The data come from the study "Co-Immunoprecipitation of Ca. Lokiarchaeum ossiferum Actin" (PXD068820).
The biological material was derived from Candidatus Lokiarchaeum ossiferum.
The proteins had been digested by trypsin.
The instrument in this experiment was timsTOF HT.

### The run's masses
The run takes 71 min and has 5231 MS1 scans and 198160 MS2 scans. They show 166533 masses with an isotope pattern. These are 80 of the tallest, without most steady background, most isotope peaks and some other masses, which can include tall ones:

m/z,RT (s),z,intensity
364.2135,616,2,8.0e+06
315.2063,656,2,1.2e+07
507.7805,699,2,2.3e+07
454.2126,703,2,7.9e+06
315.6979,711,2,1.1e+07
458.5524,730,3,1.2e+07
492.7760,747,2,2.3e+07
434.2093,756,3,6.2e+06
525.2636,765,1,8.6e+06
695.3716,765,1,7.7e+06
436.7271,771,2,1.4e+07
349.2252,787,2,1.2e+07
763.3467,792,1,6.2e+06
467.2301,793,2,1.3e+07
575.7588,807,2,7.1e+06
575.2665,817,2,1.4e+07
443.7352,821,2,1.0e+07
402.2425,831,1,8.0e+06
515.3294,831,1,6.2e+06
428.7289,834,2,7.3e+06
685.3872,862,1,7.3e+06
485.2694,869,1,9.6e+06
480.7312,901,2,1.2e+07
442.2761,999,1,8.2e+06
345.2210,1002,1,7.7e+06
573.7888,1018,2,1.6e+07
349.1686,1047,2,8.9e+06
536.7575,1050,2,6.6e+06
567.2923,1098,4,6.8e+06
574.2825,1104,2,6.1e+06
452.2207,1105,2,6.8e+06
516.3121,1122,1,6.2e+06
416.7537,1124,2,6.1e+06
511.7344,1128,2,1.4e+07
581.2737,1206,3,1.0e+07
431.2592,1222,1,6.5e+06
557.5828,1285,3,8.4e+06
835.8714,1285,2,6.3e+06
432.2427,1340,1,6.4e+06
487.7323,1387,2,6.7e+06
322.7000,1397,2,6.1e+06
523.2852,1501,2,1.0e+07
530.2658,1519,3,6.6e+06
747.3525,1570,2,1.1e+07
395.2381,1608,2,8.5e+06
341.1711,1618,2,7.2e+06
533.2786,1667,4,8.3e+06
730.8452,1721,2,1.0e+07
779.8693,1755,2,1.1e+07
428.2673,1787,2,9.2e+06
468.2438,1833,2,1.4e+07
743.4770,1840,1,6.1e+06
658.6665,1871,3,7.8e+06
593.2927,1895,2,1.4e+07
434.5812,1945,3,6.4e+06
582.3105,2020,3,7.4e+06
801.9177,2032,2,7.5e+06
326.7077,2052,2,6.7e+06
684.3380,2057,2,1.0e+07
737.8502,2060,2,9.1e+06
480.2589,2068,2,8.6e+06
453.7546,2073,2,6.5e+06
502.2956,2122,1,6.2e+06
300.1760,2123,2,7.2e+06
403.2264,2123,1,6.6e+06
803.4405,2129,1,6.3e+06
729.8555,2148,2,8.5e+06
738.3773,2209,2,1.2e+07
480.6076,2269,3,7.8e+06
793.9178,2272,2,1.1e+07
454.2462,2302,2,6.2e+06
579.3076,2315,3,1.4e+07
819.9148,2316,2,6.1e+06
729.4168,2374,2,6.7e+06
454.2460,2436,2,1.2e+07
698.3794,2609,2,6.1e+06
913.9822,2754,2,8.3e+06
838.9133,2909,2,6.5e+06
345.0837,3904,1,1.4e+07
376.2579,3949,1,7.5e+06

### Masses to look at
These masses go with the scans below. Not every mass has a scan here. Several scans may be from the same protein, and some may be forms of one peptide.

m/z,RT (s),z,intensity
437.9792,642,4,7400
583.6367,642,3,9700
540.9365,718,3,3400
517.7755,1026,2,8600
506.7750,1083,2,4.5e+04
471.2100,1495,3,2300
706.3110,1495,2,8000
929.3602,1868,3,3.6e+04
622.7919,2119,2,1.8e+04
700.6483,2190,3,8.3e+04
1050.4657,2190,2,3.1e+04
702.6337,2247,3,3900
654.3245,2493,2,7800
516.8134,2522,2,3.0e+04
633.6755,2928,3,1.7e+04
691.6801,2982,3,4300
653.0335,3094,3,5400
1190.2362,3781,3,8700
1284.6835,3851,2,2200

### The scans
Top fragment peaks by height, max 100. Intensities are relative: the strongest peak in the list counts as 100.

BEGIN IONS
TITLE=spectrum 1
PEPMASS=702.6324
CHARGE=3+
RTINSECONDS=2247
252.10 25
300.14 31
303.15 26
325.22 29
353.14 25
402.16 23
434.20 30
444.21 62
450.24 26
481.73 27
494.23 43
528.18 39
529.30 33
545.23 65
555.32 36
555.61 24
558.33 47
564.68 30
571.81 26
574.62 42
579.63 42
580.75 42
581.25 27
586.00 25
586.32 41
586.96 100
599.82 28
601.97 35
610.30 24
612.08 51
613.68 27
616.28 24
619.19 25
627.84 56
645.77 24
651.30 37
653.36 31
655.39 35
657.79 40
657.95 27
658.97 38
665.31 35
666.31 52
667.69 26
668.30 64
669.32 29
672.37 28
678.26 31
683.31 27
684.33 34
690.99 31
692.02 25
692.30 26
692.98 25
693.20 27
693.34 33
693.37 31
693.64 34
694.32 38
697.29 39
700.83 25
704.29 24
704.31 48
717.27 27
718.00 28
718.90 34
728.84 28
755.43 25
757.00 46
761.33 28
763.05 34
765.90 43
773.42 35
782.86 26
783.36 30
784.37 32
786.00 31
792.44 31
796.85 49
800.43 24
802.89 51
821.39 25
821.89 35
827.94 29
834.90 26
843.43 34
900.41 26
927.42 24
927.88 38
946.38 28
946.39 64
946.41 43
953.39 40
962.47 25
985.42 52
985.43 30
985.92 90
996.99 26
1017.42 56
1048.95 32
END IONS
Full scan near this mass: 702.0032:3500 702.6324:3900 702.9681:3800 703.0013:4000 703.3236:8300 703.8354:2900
Ions assigned:
- y5, 668.30
- y7 +YD, 946.39
- y8 +A, 1017.42
- y12++, 796.85
- y14++ +FD, 927.88
- b8++, 545.23
- b9++ +A, 580.75
Interpretation: HNFDYFQHAYDNDTYR
Probability correct: 0.90
Runners-up: -
Protein: Elongation factor 2 (NEF87_004973, A0ABY6HYS0)

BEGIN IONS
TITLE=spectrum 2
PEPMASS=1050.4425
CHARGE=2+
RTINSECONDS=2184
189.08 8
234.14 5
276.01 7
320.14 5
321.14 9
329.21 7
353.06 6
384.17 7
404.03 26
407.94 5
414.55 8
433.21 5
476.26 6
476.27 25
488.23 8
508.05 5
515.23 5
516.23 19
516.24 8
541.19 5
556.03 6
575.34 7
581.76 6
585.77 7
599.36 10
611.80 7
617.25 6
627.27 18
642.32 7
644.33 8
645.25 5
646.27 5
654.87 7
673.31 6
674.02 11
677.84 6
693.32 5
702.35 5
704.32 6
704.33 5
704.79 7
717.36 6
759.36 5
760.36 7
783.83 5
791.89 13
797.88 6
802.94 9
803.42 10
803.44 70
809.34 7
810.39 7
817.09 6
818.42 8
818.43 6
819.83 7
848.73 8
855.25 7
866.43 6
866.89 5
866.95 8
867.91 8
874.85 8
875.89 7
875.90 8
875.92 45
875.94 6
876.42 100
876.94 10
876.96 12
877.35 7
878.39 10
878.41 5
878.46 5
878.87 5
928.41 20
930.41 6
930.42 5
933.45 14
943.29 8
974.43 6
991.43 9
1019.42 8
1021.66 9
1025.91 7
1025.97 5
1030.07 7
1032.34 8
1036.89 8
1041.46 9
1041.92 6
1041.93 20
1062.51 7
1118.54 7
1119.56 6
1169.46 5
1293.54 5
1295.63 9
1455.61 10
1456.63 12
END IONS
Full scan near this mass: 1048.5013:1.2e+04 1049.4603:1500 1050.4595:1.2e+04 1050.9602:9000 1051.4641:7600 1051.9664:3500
Ions assigned:
- y2 +SK, 234.14
- y4 +LE, 476.27
- y5 +V, 575.34
- y7 +NE, 818.42
- y8 +D, 933.45
- y9 +E, 1062.51
- y12 +YDD, 1455.61
- y16++, 928.41
- b5, 516.23
- y13-H2O++, 783.83
- b6-H2O, 627.27
- a5, 488.23
- parent-NH3++, 1041.93
Interpretation: EDTGIEYDDEDNEVLESK
Probability correct: 0.99
Runners-up: -
Protein: Elongation factor 2 (NEF87_004973, A0ABY6HYS0)

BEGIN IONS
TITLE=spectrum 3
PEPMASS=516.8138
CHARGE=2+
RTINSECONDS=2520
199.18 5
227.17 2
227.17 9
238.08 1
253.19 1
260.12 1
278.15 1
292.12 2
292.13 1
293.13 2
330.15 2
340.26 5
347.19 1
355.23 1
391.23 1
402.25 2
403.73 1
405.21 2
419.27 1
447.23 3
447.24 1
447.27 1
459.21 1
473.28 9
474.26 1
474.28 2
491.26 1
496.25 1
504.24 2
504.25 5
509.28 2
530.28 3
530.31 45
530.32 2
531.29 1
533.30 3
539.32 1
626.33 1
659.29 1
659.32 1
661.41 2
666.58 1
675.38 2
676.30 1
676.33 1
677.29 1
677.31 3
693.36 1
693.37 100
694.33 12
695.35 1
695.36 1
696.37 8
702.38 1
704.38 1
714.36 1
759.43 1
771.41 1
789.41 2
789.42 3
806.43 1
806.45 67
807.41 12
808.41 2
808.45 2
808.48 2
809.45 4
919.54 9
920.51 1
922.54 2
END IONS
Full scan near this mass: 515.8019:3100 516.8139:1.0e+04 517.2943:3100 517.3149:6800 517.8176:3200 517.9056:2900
Ions assigned:
- y3 +LNR, 402.25
- y4 +A, 473.28
- y5 +G, 530.31
- y6 +Y, 693.37
- y6++, 347.19
- y7 +I, 806.45
- y7++, 403.73
- y8 +L, 919.54
- b2 +LL, 227.17
- b3 +I, 340.26
- y7-NH3, 789.42
- a2, 199.18
- internal YGA, 292.13
- internal IYGA, 405.21
Interpretation: LLIYGALNR
Probability correct: 0.75
Runners-up: something unlisted (prob. 0.25)

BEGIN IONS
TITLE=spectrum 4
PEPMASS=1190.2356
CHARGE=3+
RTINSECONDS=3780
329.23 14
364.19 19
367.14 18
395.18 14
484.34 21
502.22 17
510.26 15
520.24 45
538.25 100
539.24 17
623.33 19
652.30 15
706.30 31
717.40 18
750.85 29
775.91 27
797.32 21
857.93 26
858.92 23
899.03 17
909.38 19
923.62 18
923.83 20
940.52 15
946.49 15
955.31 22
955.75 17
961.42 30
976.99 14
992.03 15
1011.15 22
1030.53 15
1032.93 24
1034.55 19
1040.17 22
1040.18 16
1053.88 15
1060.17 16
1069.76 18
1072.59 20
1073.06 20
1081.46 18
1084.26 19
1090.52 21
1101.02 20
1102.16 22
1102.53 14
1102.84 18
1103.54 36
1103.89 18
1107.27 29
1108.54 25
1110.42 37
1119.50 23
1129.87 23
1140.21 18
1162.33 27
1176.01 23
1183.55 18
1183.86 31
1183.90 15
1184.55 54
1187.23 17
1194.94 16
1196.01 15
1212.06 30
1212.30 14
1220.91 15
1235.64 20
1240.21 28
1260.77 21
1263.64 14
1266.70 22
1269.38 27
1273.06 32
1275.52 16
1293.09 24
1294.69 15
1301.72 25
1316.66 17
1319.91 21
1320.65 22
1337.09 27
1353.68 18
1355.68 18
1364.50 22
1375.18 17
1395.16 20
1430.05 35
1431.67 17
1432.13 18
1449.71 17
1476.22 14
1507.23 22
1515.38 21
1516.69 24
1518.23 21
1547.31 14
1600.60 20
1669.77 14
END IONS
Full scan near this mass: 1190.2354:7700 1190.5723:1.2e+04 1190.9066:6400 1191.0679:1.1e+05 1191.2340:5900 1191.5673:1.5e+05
Ions assigned: -
Interpretation: unassigned

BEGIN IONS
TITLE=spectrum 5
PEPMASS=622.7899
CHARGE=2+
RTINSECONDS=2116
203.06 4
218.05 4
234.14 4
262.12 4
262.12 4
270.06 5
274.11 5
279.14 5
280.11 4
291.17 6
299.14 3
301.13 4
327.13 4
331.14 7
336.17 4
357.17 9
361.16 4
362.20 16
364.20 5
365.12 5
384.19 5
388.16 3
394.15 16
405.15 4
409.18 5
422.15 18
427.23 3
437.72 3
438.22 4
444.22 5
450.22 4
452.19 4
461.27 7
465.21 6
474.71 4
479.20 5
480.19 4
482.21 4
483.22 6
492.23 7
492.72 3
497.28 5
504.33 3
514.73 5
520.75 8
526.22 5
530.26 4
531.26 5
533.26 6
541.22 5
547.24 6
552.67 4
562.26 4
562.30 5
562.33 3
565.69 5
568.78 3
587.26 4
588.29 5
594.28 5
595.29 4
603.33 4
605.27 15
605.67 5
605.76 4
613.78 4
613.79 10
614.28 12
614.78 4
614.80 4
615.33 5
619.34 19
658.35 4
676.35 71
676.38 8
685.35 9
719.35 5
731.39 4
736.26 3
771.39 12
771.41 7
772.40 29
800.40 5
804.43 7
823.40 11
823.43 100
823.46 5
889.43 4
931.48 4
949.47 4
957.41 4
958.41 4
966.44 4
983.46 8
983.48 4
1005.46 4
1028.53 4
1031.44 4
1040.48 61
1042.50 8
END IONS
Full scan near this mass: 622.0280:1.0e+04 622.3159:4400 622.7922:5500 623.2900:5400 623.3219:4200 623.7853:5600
Ions assigned:
- y3 +GSK, 291.17
- y4 +A, 362.20
- y5 +V, 461.27
- y6 +T, 562.33
- y7 +G, 619.34
- y8 +G, 676.35
- y9 +F, 823.43
- y10 +C(+57.02), 983.46
- y10++, 492.23
- y11 +G, 1040.48
- y11++, 520.75
- y12++ +F, 594.28
- b3 +GFG, 262.12
- b4 +C(+57.02), 422.15
- y8-H2O, 658.35
- y10-NH3, 966.44
- y10-H2O++, 483.22
- a4, 394.15
- parent-H2O++, 613.78
- parent-NH3++, 614.28
Interpretation: GFGC(+57.02)FGGTVAGSK
Probability correct: 0.99
Runners-up: -
Protein: 2-amino-3-ketobutyrate coenzyme A ligase (NEF87_000165, A0ABY6HKG1)

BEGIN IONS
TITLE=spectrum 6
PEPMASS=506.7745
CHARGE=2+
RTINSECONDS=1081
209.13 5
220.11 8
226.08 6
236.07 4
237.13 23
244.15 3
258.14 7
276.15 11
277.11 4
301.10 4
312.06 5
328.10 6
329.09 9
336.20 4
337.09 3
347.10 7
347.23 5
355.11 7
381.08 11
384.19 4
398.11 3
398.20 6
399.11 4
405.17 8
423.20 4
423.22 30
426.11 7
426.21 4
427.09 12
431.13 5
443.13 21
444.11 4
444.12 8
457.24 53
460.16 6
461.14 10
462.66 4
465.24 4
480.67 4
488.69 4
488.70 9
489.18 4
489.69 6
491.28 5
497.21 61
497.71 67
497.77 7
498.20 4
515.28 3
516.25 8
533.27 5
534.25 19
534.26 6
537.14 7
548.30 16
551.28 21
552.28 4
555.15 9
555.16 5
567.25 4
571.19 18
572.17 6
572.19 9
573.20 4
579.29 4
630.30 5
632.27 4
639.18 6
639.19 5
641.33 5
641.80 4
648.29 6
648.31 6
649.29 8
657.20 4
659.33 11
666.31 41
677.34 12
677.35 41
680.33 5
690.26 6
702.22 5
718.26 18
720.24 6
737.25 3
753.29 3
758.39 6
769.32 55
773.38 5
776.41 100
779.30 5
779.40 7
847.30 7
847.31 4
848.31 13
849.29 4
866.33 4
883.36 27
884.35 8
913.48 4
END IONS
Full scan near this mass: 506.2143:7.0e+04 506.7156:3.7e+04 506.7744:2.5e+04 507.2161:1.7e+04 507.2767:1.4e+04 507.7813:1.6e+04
Ions assigned:
- y3 +LSK, 347.23
- y5 +GS, 491.28
- y6 +G, 548.30
- y7 +E, 677.35
- y8 +V, 776.41
- y9 +H, 913.48
- y9++, 457.24
- b2 +VH, 237.13
- b3 +V, 336.20
- b4 +E, 465.24
- b6 +GG, 579.29
- b7 +S, 666.31
- b8 +L, 779.40
- y7-H2O, 659.33
- y8-H2O, 758.39
- b7-H2O, 648.31
- parent-H2O++, 497.77
- internal HVEG, 423.20
Interpretation: VHVEGGSLSK
Probability correct: 0.99
Runners-up: -
Protein: 2-amino-3-ketobutyrate coenzyme A ligase (NEF87_000165, A0ABY6HKG1)

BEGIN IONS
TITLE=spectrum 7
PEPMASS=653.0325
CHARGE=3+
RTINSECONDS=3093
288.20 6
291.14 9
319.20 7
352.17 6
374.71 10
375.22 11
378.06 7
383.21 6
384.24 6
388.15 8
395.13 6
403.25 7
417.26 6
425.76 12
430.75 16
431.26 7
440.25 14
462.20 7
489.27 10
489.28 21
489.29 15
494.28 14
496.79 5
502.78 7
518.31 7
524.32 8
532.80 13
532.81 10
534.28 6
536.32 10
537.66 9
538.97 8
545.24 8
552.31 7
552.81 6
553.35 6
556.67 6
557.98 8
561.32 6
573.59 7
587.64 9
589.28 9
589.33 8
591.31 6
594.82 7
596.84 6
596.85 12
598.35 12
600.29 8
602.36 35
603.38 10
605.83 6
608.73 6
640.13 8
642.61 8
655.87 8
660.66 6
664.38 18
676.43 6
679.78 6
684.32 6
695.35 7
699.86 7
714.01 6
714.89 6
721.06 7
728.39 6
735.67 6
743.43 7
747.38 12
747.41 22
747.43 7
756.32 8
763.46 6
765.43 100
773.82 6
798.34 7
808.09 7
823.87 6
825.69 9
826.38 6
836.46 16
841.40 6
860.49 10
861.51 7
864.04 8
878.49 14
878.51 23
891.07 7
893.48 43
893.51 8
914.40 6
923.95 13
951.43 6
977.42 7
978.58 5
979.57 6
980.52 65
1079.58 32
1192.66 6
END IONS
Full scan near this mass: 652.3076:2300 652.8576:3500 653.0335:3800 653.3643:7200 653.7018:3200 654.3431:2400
Ions assigned:
- y2 +LR, 288.20
- y4 +SN, 489.28
- y5 +L, 602.36
- y7 +AY, 836.46
- y8 +G, 893.48
- y9 +S, 980.52
- y10 +V, 1079.58
- b5, 536.32
- b6 +Q, 664.38
- b7 +T, 765.43
- b7++, 383.21
- b8 +I, 878.51
- b9++ +V, 489.29
- b10++ +S, 532.81
- b11++ +G, 561.32
- b12 +A, 1192.66
- b12++, 596.84
- b5-H2O, 518.31
- b7-H2O, 747.41
- b7-NH3++, 374.71
- b8-H2O, 860.49
- b8-H2O++, 430.75
- b11-H2O++, 552.31
- b11-NH3++, 552.81
Interpretation: IAHTIQTIVSGAYLSNLR
Probability correct: 0.99
Runners-up: -
Protein: Gfo/Idh/MocA family oxidoreductase (NEF87_003807, A0ABY6HVH4)

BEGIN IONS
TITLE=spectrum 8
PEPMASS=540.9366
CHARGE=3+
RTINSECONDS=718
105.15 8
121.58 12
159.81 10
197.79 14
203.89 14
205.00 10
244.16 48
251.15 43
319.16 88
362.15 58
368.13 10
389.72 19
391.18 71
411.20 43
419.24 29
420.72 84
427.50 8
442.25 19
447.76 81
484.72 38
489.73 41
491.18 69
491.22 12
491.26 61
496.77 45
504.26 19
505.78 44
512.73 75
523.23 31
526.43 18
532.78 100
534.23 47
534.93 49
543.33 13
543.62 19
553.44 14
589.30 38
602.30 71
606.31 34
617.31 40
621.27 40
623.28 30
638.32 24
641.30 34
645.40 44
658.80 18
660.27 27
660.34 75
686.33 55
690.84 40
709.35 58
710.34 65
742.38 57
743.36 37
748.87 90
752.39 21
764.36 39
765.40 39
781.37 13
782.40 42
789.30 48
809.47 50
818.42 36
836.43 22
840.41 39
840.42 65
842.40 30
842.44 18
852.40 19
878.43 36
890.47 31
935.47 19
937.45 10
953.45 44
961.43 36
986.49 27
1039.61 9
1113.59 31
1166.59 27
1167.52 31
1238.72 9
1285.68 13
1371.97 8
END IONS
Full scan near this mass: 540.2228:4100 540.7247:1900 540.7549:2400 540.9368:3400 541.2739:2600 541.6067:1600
Ions assigned:
- y3 +DGK, 319.16
- y6 +STV, 606.31
- y7 +H, 743.36
- y8 +P, 840.42
- y8++, 420.72
- y14++, 742.38
- b2 +HL, 251.15
- b7, 781.37
- b8 +P, 878.43
- b13++, 709.35
- b4-H2O, 491.22
- b7-NH3, 764.36
- parent-H2O+++, 534.93
Interpretation: HLEEGSKPHSTVDGK
Probability correct: 0.98
Runners-up: -
Protein: 2-amino-3-ketobutyrate coenzyme A ligase (NEF87_000165, A0ABY6HKG1)

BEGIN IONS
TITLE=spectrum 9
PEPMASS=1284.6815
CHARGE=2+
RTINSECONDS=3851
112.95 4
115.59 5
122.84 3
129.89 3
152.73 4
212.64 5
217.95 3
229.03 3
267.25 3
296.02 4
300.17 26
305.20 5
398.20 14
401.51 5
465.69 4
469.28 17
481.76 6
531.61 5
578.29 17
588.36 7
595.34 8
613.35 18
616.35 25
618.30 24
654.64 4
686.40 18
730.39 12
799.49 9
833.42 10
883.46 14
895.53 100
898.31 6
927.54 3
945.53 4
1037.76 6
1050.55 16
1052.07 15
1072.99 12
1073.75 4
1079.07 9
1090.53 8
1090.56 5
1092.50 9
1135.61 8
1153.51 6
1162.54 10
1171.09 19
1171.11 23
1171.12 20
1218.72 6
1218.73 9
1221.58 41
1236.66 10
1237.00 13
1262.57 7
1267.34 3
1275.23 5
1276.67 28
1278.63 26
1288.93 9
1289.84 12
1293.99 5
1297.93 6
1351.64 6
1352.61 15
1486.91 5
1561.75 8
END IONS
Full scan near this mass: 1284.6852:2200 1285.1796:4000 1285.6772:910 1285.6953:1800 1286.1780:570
Ions assigned:
- y9, 895.53
- y12 +PII, 1218.73
- y20++, 1050.55
- y21++ +G, 1079.07
- y22++ +L, 1135.61
- y23++ +A, 1171.11
- b5, 469.28
- b6 +F, 616.35
- b7 +N, 730.39
- y4-H2O, 398.20
- a6, 588.36
Interpretation: VQALGFNTGNSC(+57.02)TPIIPLIVGDPGK
Probability correct: 0.90
Runners-up: -
Protein: 2-amino-3-ketobutyrate coenzyme A ligase (NEF87_000165, A0ABY6HKG1)

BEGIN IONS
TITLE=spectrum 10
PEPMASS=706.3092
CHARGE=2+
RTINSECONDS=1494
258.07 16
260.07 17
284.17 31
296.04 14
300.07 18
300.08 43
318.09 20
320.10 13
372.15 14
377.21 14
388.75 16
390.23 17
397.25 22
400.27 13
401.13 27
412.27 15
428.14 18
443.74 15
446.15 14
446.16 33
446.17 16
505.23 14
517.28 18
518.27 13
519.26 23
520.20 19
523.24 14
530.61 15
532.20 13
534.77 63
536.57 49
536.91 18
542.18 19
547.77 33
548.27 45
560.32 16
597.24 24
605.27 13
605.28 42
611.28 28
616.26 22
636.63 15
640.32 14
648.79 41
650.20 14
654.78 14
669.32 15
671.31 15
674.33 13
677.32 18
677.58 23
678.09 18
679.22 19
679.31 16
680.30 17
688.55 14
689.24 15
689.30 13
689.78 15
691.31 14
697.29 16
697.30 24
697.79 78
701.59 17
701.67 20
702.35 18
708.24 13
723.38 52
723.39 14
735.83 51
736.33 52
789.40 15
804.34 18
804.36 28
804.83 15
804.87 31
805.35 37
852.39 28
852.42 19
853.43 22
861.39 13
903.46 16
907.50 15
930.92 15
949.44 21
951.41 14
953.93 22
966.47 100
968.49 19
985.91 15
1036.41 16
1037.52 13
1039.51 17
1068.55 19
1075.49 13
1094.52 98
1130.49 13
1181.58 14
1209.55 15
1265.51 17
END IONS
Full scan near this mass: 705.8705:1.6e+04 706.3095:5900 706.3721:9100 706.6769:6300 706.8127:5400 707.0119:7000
Ions assigned:
- y2 +HK, 284.17
- y3 +L, 397.25
- y4 +Y, 560.32
- y5 +Y, 723.38
- y6 +E, 852.42
- y7 +N, 966.47
- y8 +A, 1037.52
- y8++, 519.26
- y9 +G, 1094.52
- y9++, 547.77
- y10 +D, 1209.55
- y10++, 605.28
- y11++ +S, 648.79
- b3 +DSD, 318.09
- b5 +GA, 446.16
- b7 +NE, 689.24
- b11, 1265.51
- y7-NH3, 949.44
- b3-H2O, 300.08
- b5-H2O, 428.14
- b6-H2O, 542.18
- parent-H2O++, 697.30
- parent-NH3++, 697.79
- y9++ isotope, 548.27
Interpretation: DSDGANEYYLHK
Probability correct: 0.99
Runners-up: -
Protein: Gfo/Idh/MocA family oxidoreductase (NEF87_003807, A0ABY6HVH4)

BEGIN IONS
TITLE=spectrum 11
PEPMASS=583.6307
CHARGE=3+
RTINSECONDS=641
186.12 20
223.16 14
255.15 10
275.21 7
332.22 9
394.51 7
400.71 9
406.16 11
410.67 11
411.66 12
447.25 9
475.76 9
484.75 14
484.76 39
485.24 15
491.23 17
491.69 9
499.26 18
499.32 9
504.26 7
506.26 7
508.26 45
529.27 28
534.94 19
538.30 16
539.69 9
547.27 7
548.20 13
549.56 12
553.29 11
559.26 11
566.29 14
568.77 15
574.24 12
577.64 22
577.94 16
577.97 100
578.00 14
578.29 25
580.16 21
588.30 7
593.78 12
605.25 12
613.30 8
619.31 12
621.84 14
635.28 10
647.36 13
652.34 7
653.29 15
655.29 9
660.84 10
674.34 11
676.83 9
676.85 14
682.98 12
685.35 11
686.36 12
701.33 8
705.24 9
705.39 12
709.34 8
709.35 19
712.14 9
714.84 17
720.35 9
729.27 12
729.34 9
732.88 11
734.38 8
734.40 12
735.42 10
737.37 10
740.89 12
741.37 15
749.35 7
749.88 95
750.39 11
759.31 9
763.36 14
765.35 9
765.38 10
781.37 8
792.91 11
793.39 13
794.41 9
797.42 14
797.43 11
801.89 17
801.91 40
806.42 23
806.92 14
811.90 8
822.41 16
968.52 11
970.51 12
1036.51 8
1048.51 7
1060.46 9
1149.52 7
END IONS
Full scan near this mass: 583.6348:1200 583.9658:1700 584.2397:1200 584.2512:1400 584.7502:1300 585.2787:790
Against scan 8, this peptide measures about 128.08 Da heavier. Recurring here: scan 8's b7 and b13++. Moved by the same mass, divided by the ion's charge: scan 8's y6 to 734.40 (y7 here), y8 to 968.52 (y9 here), y8++ to 484.76 (y9++ here), y14++ to 806.42 (y15++ here).
Ions assigned:
- y2 +KK, 275.21
- y4 +DG, 447.25
- y6 +TV, 647.36
- y7 +S, 734.40
- y9 +PH, 968.52
- y9++, 484.76
- y13++, 685.35
- y14++ +E, 749.88
- y15++ +L, 806.42
- b6, 653.29
- b7 +K, 781.37
- b9++ +PH, 508.26
- b13++, 709.34
- b15++ +GK, 801.89
- y9-H2O++, 475.76
- y13-NH3++, 676.85
- y14-NH3++, 741.37
- y15-H2O++, 797.42
- b4-H2O, 491.23
- b6-H2O, 635.28
- b11-NH3++, 593.78
- b14-NH3++, 729.34
- b15-H2O++, 792.91
- b15-NH3++, 793.39
- a2, 223.16
- parent-H2O+++, 577.64
- parent-NH3+++, 577.97
Interpretation: HLEEGSKPHSTVDGKK
Probability correct: 0.99
Runners-up: -
Protein: 2-amino-3-ketobutyrate coenzyme A ligase (NEF87_000165, A0ABY6HKG1)

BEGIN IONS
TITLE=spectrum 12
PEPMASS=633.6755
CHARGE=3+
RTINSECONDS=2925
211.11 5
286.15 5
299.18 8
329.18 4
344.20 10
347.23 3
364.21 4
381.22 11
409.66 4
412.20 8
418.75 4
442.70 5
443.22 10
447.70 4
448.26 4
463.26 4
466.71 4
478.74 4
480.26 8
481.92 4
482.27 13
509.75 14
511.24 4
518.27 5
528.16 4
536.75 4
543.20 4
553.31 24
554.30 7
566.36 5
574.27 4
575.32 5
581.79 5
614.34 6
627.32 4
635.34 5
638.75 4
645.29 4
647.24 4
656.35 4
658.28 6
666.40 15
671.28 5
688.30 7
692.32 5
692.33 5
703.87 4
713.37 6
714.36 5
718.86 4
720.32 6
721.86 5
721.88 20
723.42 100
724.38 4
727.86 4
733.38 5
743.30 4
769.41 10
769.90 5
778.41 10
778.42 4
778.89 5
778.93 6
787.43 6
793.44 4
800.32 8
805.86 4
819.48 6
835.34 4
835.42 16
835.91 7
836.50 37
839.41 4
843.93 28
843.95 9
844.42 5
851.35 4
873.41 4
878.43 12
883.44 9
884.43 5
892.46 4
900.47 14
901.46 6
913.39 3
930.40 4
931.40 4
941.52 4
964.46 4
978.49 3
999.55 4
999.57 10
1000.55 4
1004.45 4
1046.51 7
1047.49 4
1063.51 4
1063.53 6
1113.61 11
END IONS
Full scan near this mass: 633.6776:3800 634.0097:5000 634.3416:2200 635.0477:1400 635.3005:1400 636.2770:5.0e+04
Ions assigned:
- y3 +HPK, 381.22
- y4 +T, 482.27
- y5 +A, 553.31
- y6 +L, 666.40
- y7 +G, 723.42
- y8 +L, 836.50
- y8++, 418.75
- y9 +Y, 999.57
- y10 +N, 1113.61
- y11++ +N, 614.34
- y13++ +NT, 721.88
- y14++ +L, 778.41
- y15++ +M, 843.93
- b3 +VLM, 344.20
- b8, 900.47
- b9 +Y, 1063.53
- y8-NH3, 819.48
- y12-NH3++, 656.35
- y13-NH3++, 713.37
- y14-H2O++, 769.41
- y14-NH3++, 769.90
- y15-NH3++, 835.42
- b5-NH3, 554.30
- b8-NH3, 883.44
- b9-NH3, 1046.51
Interpretation: VLMLNTNNYLGLATHPK
Probability correct: 0.99
Runners-up: -
Protein: 2-amino-3-ketobutyrate coenzyme A ligase (NEF87_000165, A0ABY6HKG1)

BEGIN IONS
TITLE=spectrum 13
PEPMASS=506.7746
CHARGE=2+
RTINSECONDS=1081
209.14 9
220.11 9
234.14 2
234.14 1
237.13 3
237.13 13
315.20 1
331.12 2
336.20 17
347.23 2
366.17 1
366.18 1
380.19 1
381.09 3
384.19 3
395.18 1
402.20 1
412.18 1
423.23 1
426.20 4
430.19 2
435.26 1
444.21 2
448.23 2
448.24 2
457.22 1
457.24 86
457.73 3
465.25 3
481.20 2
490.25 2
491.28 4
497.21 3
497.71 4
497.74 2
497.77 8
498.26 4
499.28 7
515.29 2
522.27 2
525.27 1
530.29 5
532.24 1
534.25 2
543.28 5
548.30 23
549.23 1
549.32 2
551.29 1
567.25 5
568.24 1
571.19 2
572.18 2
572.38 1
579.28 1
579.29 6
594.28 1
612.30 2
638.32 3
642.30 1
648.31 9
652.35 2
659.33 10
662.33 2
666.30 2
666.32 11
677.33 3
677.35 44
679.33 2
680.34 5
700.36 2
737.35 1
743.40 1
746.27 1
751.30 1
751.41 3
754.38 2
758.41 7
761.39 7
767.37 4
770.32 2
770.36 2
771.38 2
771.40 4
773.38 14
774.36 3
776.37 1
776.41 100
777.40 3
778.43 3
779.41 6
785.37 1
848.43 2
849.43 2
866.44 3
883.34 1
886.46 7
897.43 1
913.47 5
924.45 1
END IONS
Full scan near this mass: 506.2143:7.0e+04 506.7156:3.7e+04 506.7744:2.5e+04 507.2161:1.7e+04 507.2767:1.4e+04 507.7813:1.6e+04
The same precursor as scan 6 and at about the same time. The peaks in common include that scan's b8, y3, y5, y6, y7, y8, y9 and y9++.
Ions assigned:
- y2 +SK, 234.14
- y3 +L, 347.23
- y5 +GS, 491.28
- y6 +G, 548.30
- y7 +E, 677.35
- y8 +V, 776.41
- y9 +H, 913.47
- y9++, 457.24
- b2 +VH, 237.13
- b3 +V, 336.20
- b4 +E, 465.25
- b5 +G, 522.27
- b6 +G, 579.29
- b7 +S, 666.32
- b8 +L, 779.41
- b9 +S, 866.44
- y6-H2O, 530.29
- y7-H2O, 659.33
- y8-H2O, 758.41
- y8-NH3++, 380.19
- y9-H2O++, 448.24
- b7-H2O, 648.31
- b8-H2O, 761.39
- b9-H2O, 848.43
- a2, 209.14
- a6, 551.29
- a7, 638.32
- a8, 751.41
- parent-H2O++, 497.77
- parent-NH3++, 498.26
- internal EGGS, 331.12
- internal HVE, 366.18
Interpretation: VHVEGGSLSK
Probability correct: 0.99
Runners-up: -
Protein: 2-amino-3-ketobutyrate coenzyme A ligase (NEF87_000165, A0ABY6HKG1)

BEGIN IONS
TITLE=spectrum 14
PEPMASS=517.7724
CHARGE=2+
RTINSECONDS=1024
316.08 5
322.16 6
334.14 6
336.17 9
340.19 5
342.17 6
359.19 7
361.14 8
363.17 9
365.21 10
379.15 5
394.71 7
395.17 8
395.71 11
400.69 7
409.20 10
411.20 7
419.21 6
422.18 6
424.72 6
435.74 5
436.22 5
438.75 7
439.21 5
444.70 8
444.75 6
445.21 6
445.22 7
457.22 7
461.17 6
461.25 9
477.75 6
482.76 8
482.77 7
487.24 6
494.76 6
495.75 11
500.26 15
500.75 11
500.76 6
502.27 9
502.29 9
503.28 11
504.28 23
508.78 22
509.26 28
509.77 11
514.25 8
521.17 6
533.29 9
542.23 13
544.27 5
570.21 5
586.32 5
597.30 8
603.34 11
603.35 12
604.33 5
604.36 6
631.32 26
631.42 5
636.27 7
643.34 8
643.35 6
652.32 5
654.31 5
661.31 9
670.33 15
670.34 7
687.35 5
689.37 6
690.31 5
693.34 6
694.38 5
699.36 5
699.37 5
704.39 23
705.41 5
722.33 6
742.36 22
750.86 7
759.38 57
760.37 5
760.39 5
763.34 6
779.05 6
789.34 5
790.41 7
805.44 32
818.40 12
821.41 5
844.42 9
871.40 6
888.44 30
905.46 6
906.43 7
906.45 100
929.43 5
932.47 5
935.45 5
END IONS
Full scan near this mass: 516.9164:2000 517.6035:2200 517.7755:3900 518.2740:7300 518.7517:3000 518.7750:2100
Ions assigned:
- y3 +FAK, 365.21
- y4 +H, 502.27
- y5 +E, 631.32
- y6 +Q, 759.38
- y7 +F, 906.45
- b5, 670.33
- b6++ +F, 409.20
- b7 +A, 888.44
- y6-NH3, 742.36
- y7-NH3++, 445.21
- b5-H2O, 652.32
- b6-NH3++, 400.69
- b7-NH3, 871.40
- parent-H2O++, 508.78
- parent-NH3++, 509.26
- internal QEH, 395.17
- internal FQEH, 542.23
Interpretation: KFQEHFAK
Probability correct: 0.99
Runners-up: -
Protein: 2-amino-3-ketobutyrate coenzyme A ligase (NEF87_000165, A0ABY6HKG1)

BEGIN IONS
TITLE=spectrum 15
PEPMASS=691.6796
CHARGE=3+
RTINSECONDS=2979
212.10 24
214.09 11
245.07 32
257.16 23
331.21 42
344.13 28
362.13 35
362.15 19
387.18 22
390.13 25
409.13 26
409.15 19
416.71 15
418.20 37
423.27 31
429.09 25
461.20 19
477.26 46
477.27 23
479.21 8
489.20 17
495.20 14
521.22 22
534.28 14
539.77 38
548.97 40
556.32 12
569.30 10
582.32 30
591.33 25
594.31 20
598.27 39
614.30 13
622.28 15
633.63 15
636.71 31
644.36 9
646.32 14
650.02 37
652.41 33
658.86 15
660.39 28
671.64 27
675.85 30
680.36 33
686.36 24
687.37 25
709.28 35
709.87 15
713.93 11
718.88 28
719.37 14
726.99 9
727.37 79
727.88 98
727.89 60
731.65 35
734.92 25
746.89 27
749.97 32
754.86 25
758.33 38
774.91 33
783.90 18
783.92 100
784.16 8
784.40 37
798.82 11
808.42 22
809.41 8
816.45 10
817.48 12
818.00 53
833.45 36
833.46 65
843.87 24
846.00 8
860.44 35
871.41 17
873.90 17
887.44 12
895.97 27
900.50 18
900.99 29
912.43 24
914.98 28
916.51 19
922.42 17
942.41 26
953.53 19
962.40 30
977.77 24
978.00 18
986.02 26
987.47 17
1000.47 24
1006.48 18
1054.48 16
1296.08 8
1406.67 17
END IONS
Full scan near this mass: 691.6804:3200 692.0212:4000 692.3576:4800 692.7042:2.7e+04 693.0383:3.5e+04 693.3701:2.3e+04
Ions assigned:
- y3 +GVR, 331.21
- y8, 816.45
- y9 +H, 953.53
- y9++, 477.26
- y10++ +N, 534.28
- y14++, 727.37
- y15++ +I, 783.92
- y16++ +V, 833.45
- y17++ +Y, 914.98
- b2 +ED, 245.07
- b9, 1006.48
- y2-NH3, 257.16
- y11-NH3++, 582.32
- y15-H2O++, 774.91
- b3-H2O, 390.13
- b4-H2O, 489.20
- y14++ isotope, 727.88
Interpretation: EDYVISDALNHGSIIDGVR
Probability correct: 0.90
Runners-up: -
Protein: 2-amino-3-ketobutyrate coenzyme A ligase (NEF87_000165, A0ABY6HKG1)

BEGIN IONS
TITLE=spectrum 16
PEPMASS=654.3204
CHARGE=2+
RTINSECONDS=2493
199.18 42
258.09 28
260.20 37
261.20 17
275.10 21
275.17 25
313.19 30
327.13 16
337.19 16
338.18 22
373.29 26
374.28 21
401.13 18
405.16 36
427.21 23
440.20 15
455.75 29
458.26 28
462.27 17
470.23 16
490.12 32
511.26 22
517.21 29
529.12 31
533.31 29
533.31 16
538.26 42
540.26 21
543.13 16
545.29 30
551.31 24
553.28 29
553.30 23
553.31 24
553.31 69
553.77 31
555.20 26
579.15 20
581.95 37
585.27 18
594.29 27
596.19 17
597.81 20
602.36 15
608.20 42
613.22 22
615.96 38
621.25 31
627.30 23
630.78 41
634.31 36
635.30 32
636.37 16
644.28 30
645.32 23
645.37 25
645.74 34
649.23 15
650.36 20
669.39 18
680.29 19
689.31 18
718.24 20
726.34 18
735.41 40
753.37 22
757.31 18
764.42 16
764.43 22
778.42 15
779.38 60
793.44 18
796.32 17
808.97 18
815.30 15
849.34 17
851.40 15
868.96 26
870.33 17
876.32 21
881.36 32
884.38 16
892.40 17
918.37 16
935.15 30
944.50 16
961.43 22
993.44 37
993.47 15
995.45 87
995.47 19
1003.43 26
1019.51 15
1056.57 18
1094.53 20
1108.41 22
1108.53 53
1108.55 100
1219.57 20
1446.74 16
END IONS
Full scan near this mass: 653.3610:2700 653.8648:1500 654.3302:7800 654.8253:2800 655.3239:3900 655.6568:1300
Ions assigned:
- y2 +IK, 260.20
- y4 +C(+57.02)L, 533.31
- y6 +DM, 779.38
- y8 +SE, 995.45
- y9 +L, 1108.53
- b3 +AQL, 313.19
- y10-NH3, 1219.57
- b5-H2O, 511.26
- b7-H2O, 757.31
- parent-H2O++, 645.32
Interpretation: AQLSEDMC(+57.02)LIK
Probability correct: 0.90
Runners-up: -
Protein: Gfo/Idh/MocA family oxidoreductase (NEF87_003807, A0ABY6HVH4)

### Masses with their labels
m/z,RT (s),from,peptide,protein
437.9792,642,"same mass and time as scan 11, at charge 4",HLEEGSKPHSTVDGKK,2-amino-3-ketobutyrate coenzyme A ligase (A0ABY6HKG1)
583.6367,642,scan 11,HLEEGSKPHSTVDGKK,2-amino-3-ketobutyrate coenzyme A ligase (A0ABY6HKG1)
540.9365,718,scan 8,HLEEGSKPHSTVDGK,2-amino-3-ketobutyrate coenzyme A ligase (A0ABY6HKG1)
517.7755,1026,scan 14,KFQEHFAK,2-amino-3-ketobutyrate coenzyme A ligase (A0ABY6HKG1)
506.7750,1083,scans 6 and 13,VHVEGGSLSK,2-amino-3-ketobutyrate coenzyme A ligase (A0ABY6HKG1)
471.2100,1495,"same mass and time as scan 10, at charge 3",DSDGANEYYLHK,Gfo/Idh/MocA family oxidoreductase (A0ABY6HVH4)
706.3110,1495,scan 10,DSDGANEYYLHK,Gfo/Idh/MocA family oxidoreductase (A0ABY6HVH4)
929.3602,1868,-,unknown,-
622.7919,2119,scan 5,GFGC(+57.02)FGGTVAGSK,2-amino-3-ketobutyrate coenzyme A ligase (A0ABY6HKG1)
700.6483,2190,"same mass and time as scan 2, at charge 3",EDTGIEYDDEDNEVLESK,Elongation factor 2 (A0ABY6HYS0)
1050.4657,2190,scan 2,EDTGIEYDDEDNEVLESK,Elongation factor 2 (A0ABY6HYS0)
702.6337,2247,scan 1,HNFDYFQHAYDNDTYR,Elongation factor 2 (A0ABY6HYS0)
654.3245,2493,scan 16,AQLSEDMC(+57.02)LIK,Gfo/Idh/MocA family oxidoreductase (A0ABY6HVH4)
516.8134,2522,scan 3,LLIYGALNR (uncertain),-
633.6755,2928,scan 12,VLMLNTNNYLGLATHPK,2-amino-3-ketobutyrate coenzyme A ligase (A0ABY6HKG1)
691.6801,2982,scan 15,EDYVISDALNHGSIIDGVR,2-amino-3-ketobutyrate coenzyme A ligase (A0ABY6HKG1)
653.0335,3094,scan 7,IAHTIQTIVSGAYLSNLR,Gfo/Idh/MocA family oxidoreductase (A0ABY6HVH4)
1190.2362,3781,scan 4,unknown,-
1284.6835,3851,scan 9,VQALGFNTGNSC(+57.02)TPIIPLIVGDPGK,2-amino-3-ketobutyrate coenzyme A ligase (A0ABY6HKG1)

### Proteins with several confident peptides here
- Scans 1 and 2: 2 peptides of Elongation factor 2 (NEF87_004973, A0ABY6HYS0). These scans cover residues 224-239 and 555-572 of its 763 residues.
- Scans 5, 6, 8, 9, 11, 12, 13, 14 and 15: 8 peptides of 2-amino-3-ketobutyrate coenzyme A ligase (NEF87_000165, A0ABY6HKG1). These scans cover residues 27-59, 90-97, 125-143, 233-255 and 310-334 of its 395 residues.
- Scans 7, 10 and 16: 3 peptides of Gfo/Idh/MocA family oxidoreductase (NEF87_003807, A0ABY6HVH4). These scans cover residues 49-59, 249-260 and 369-386 of its 443 residues.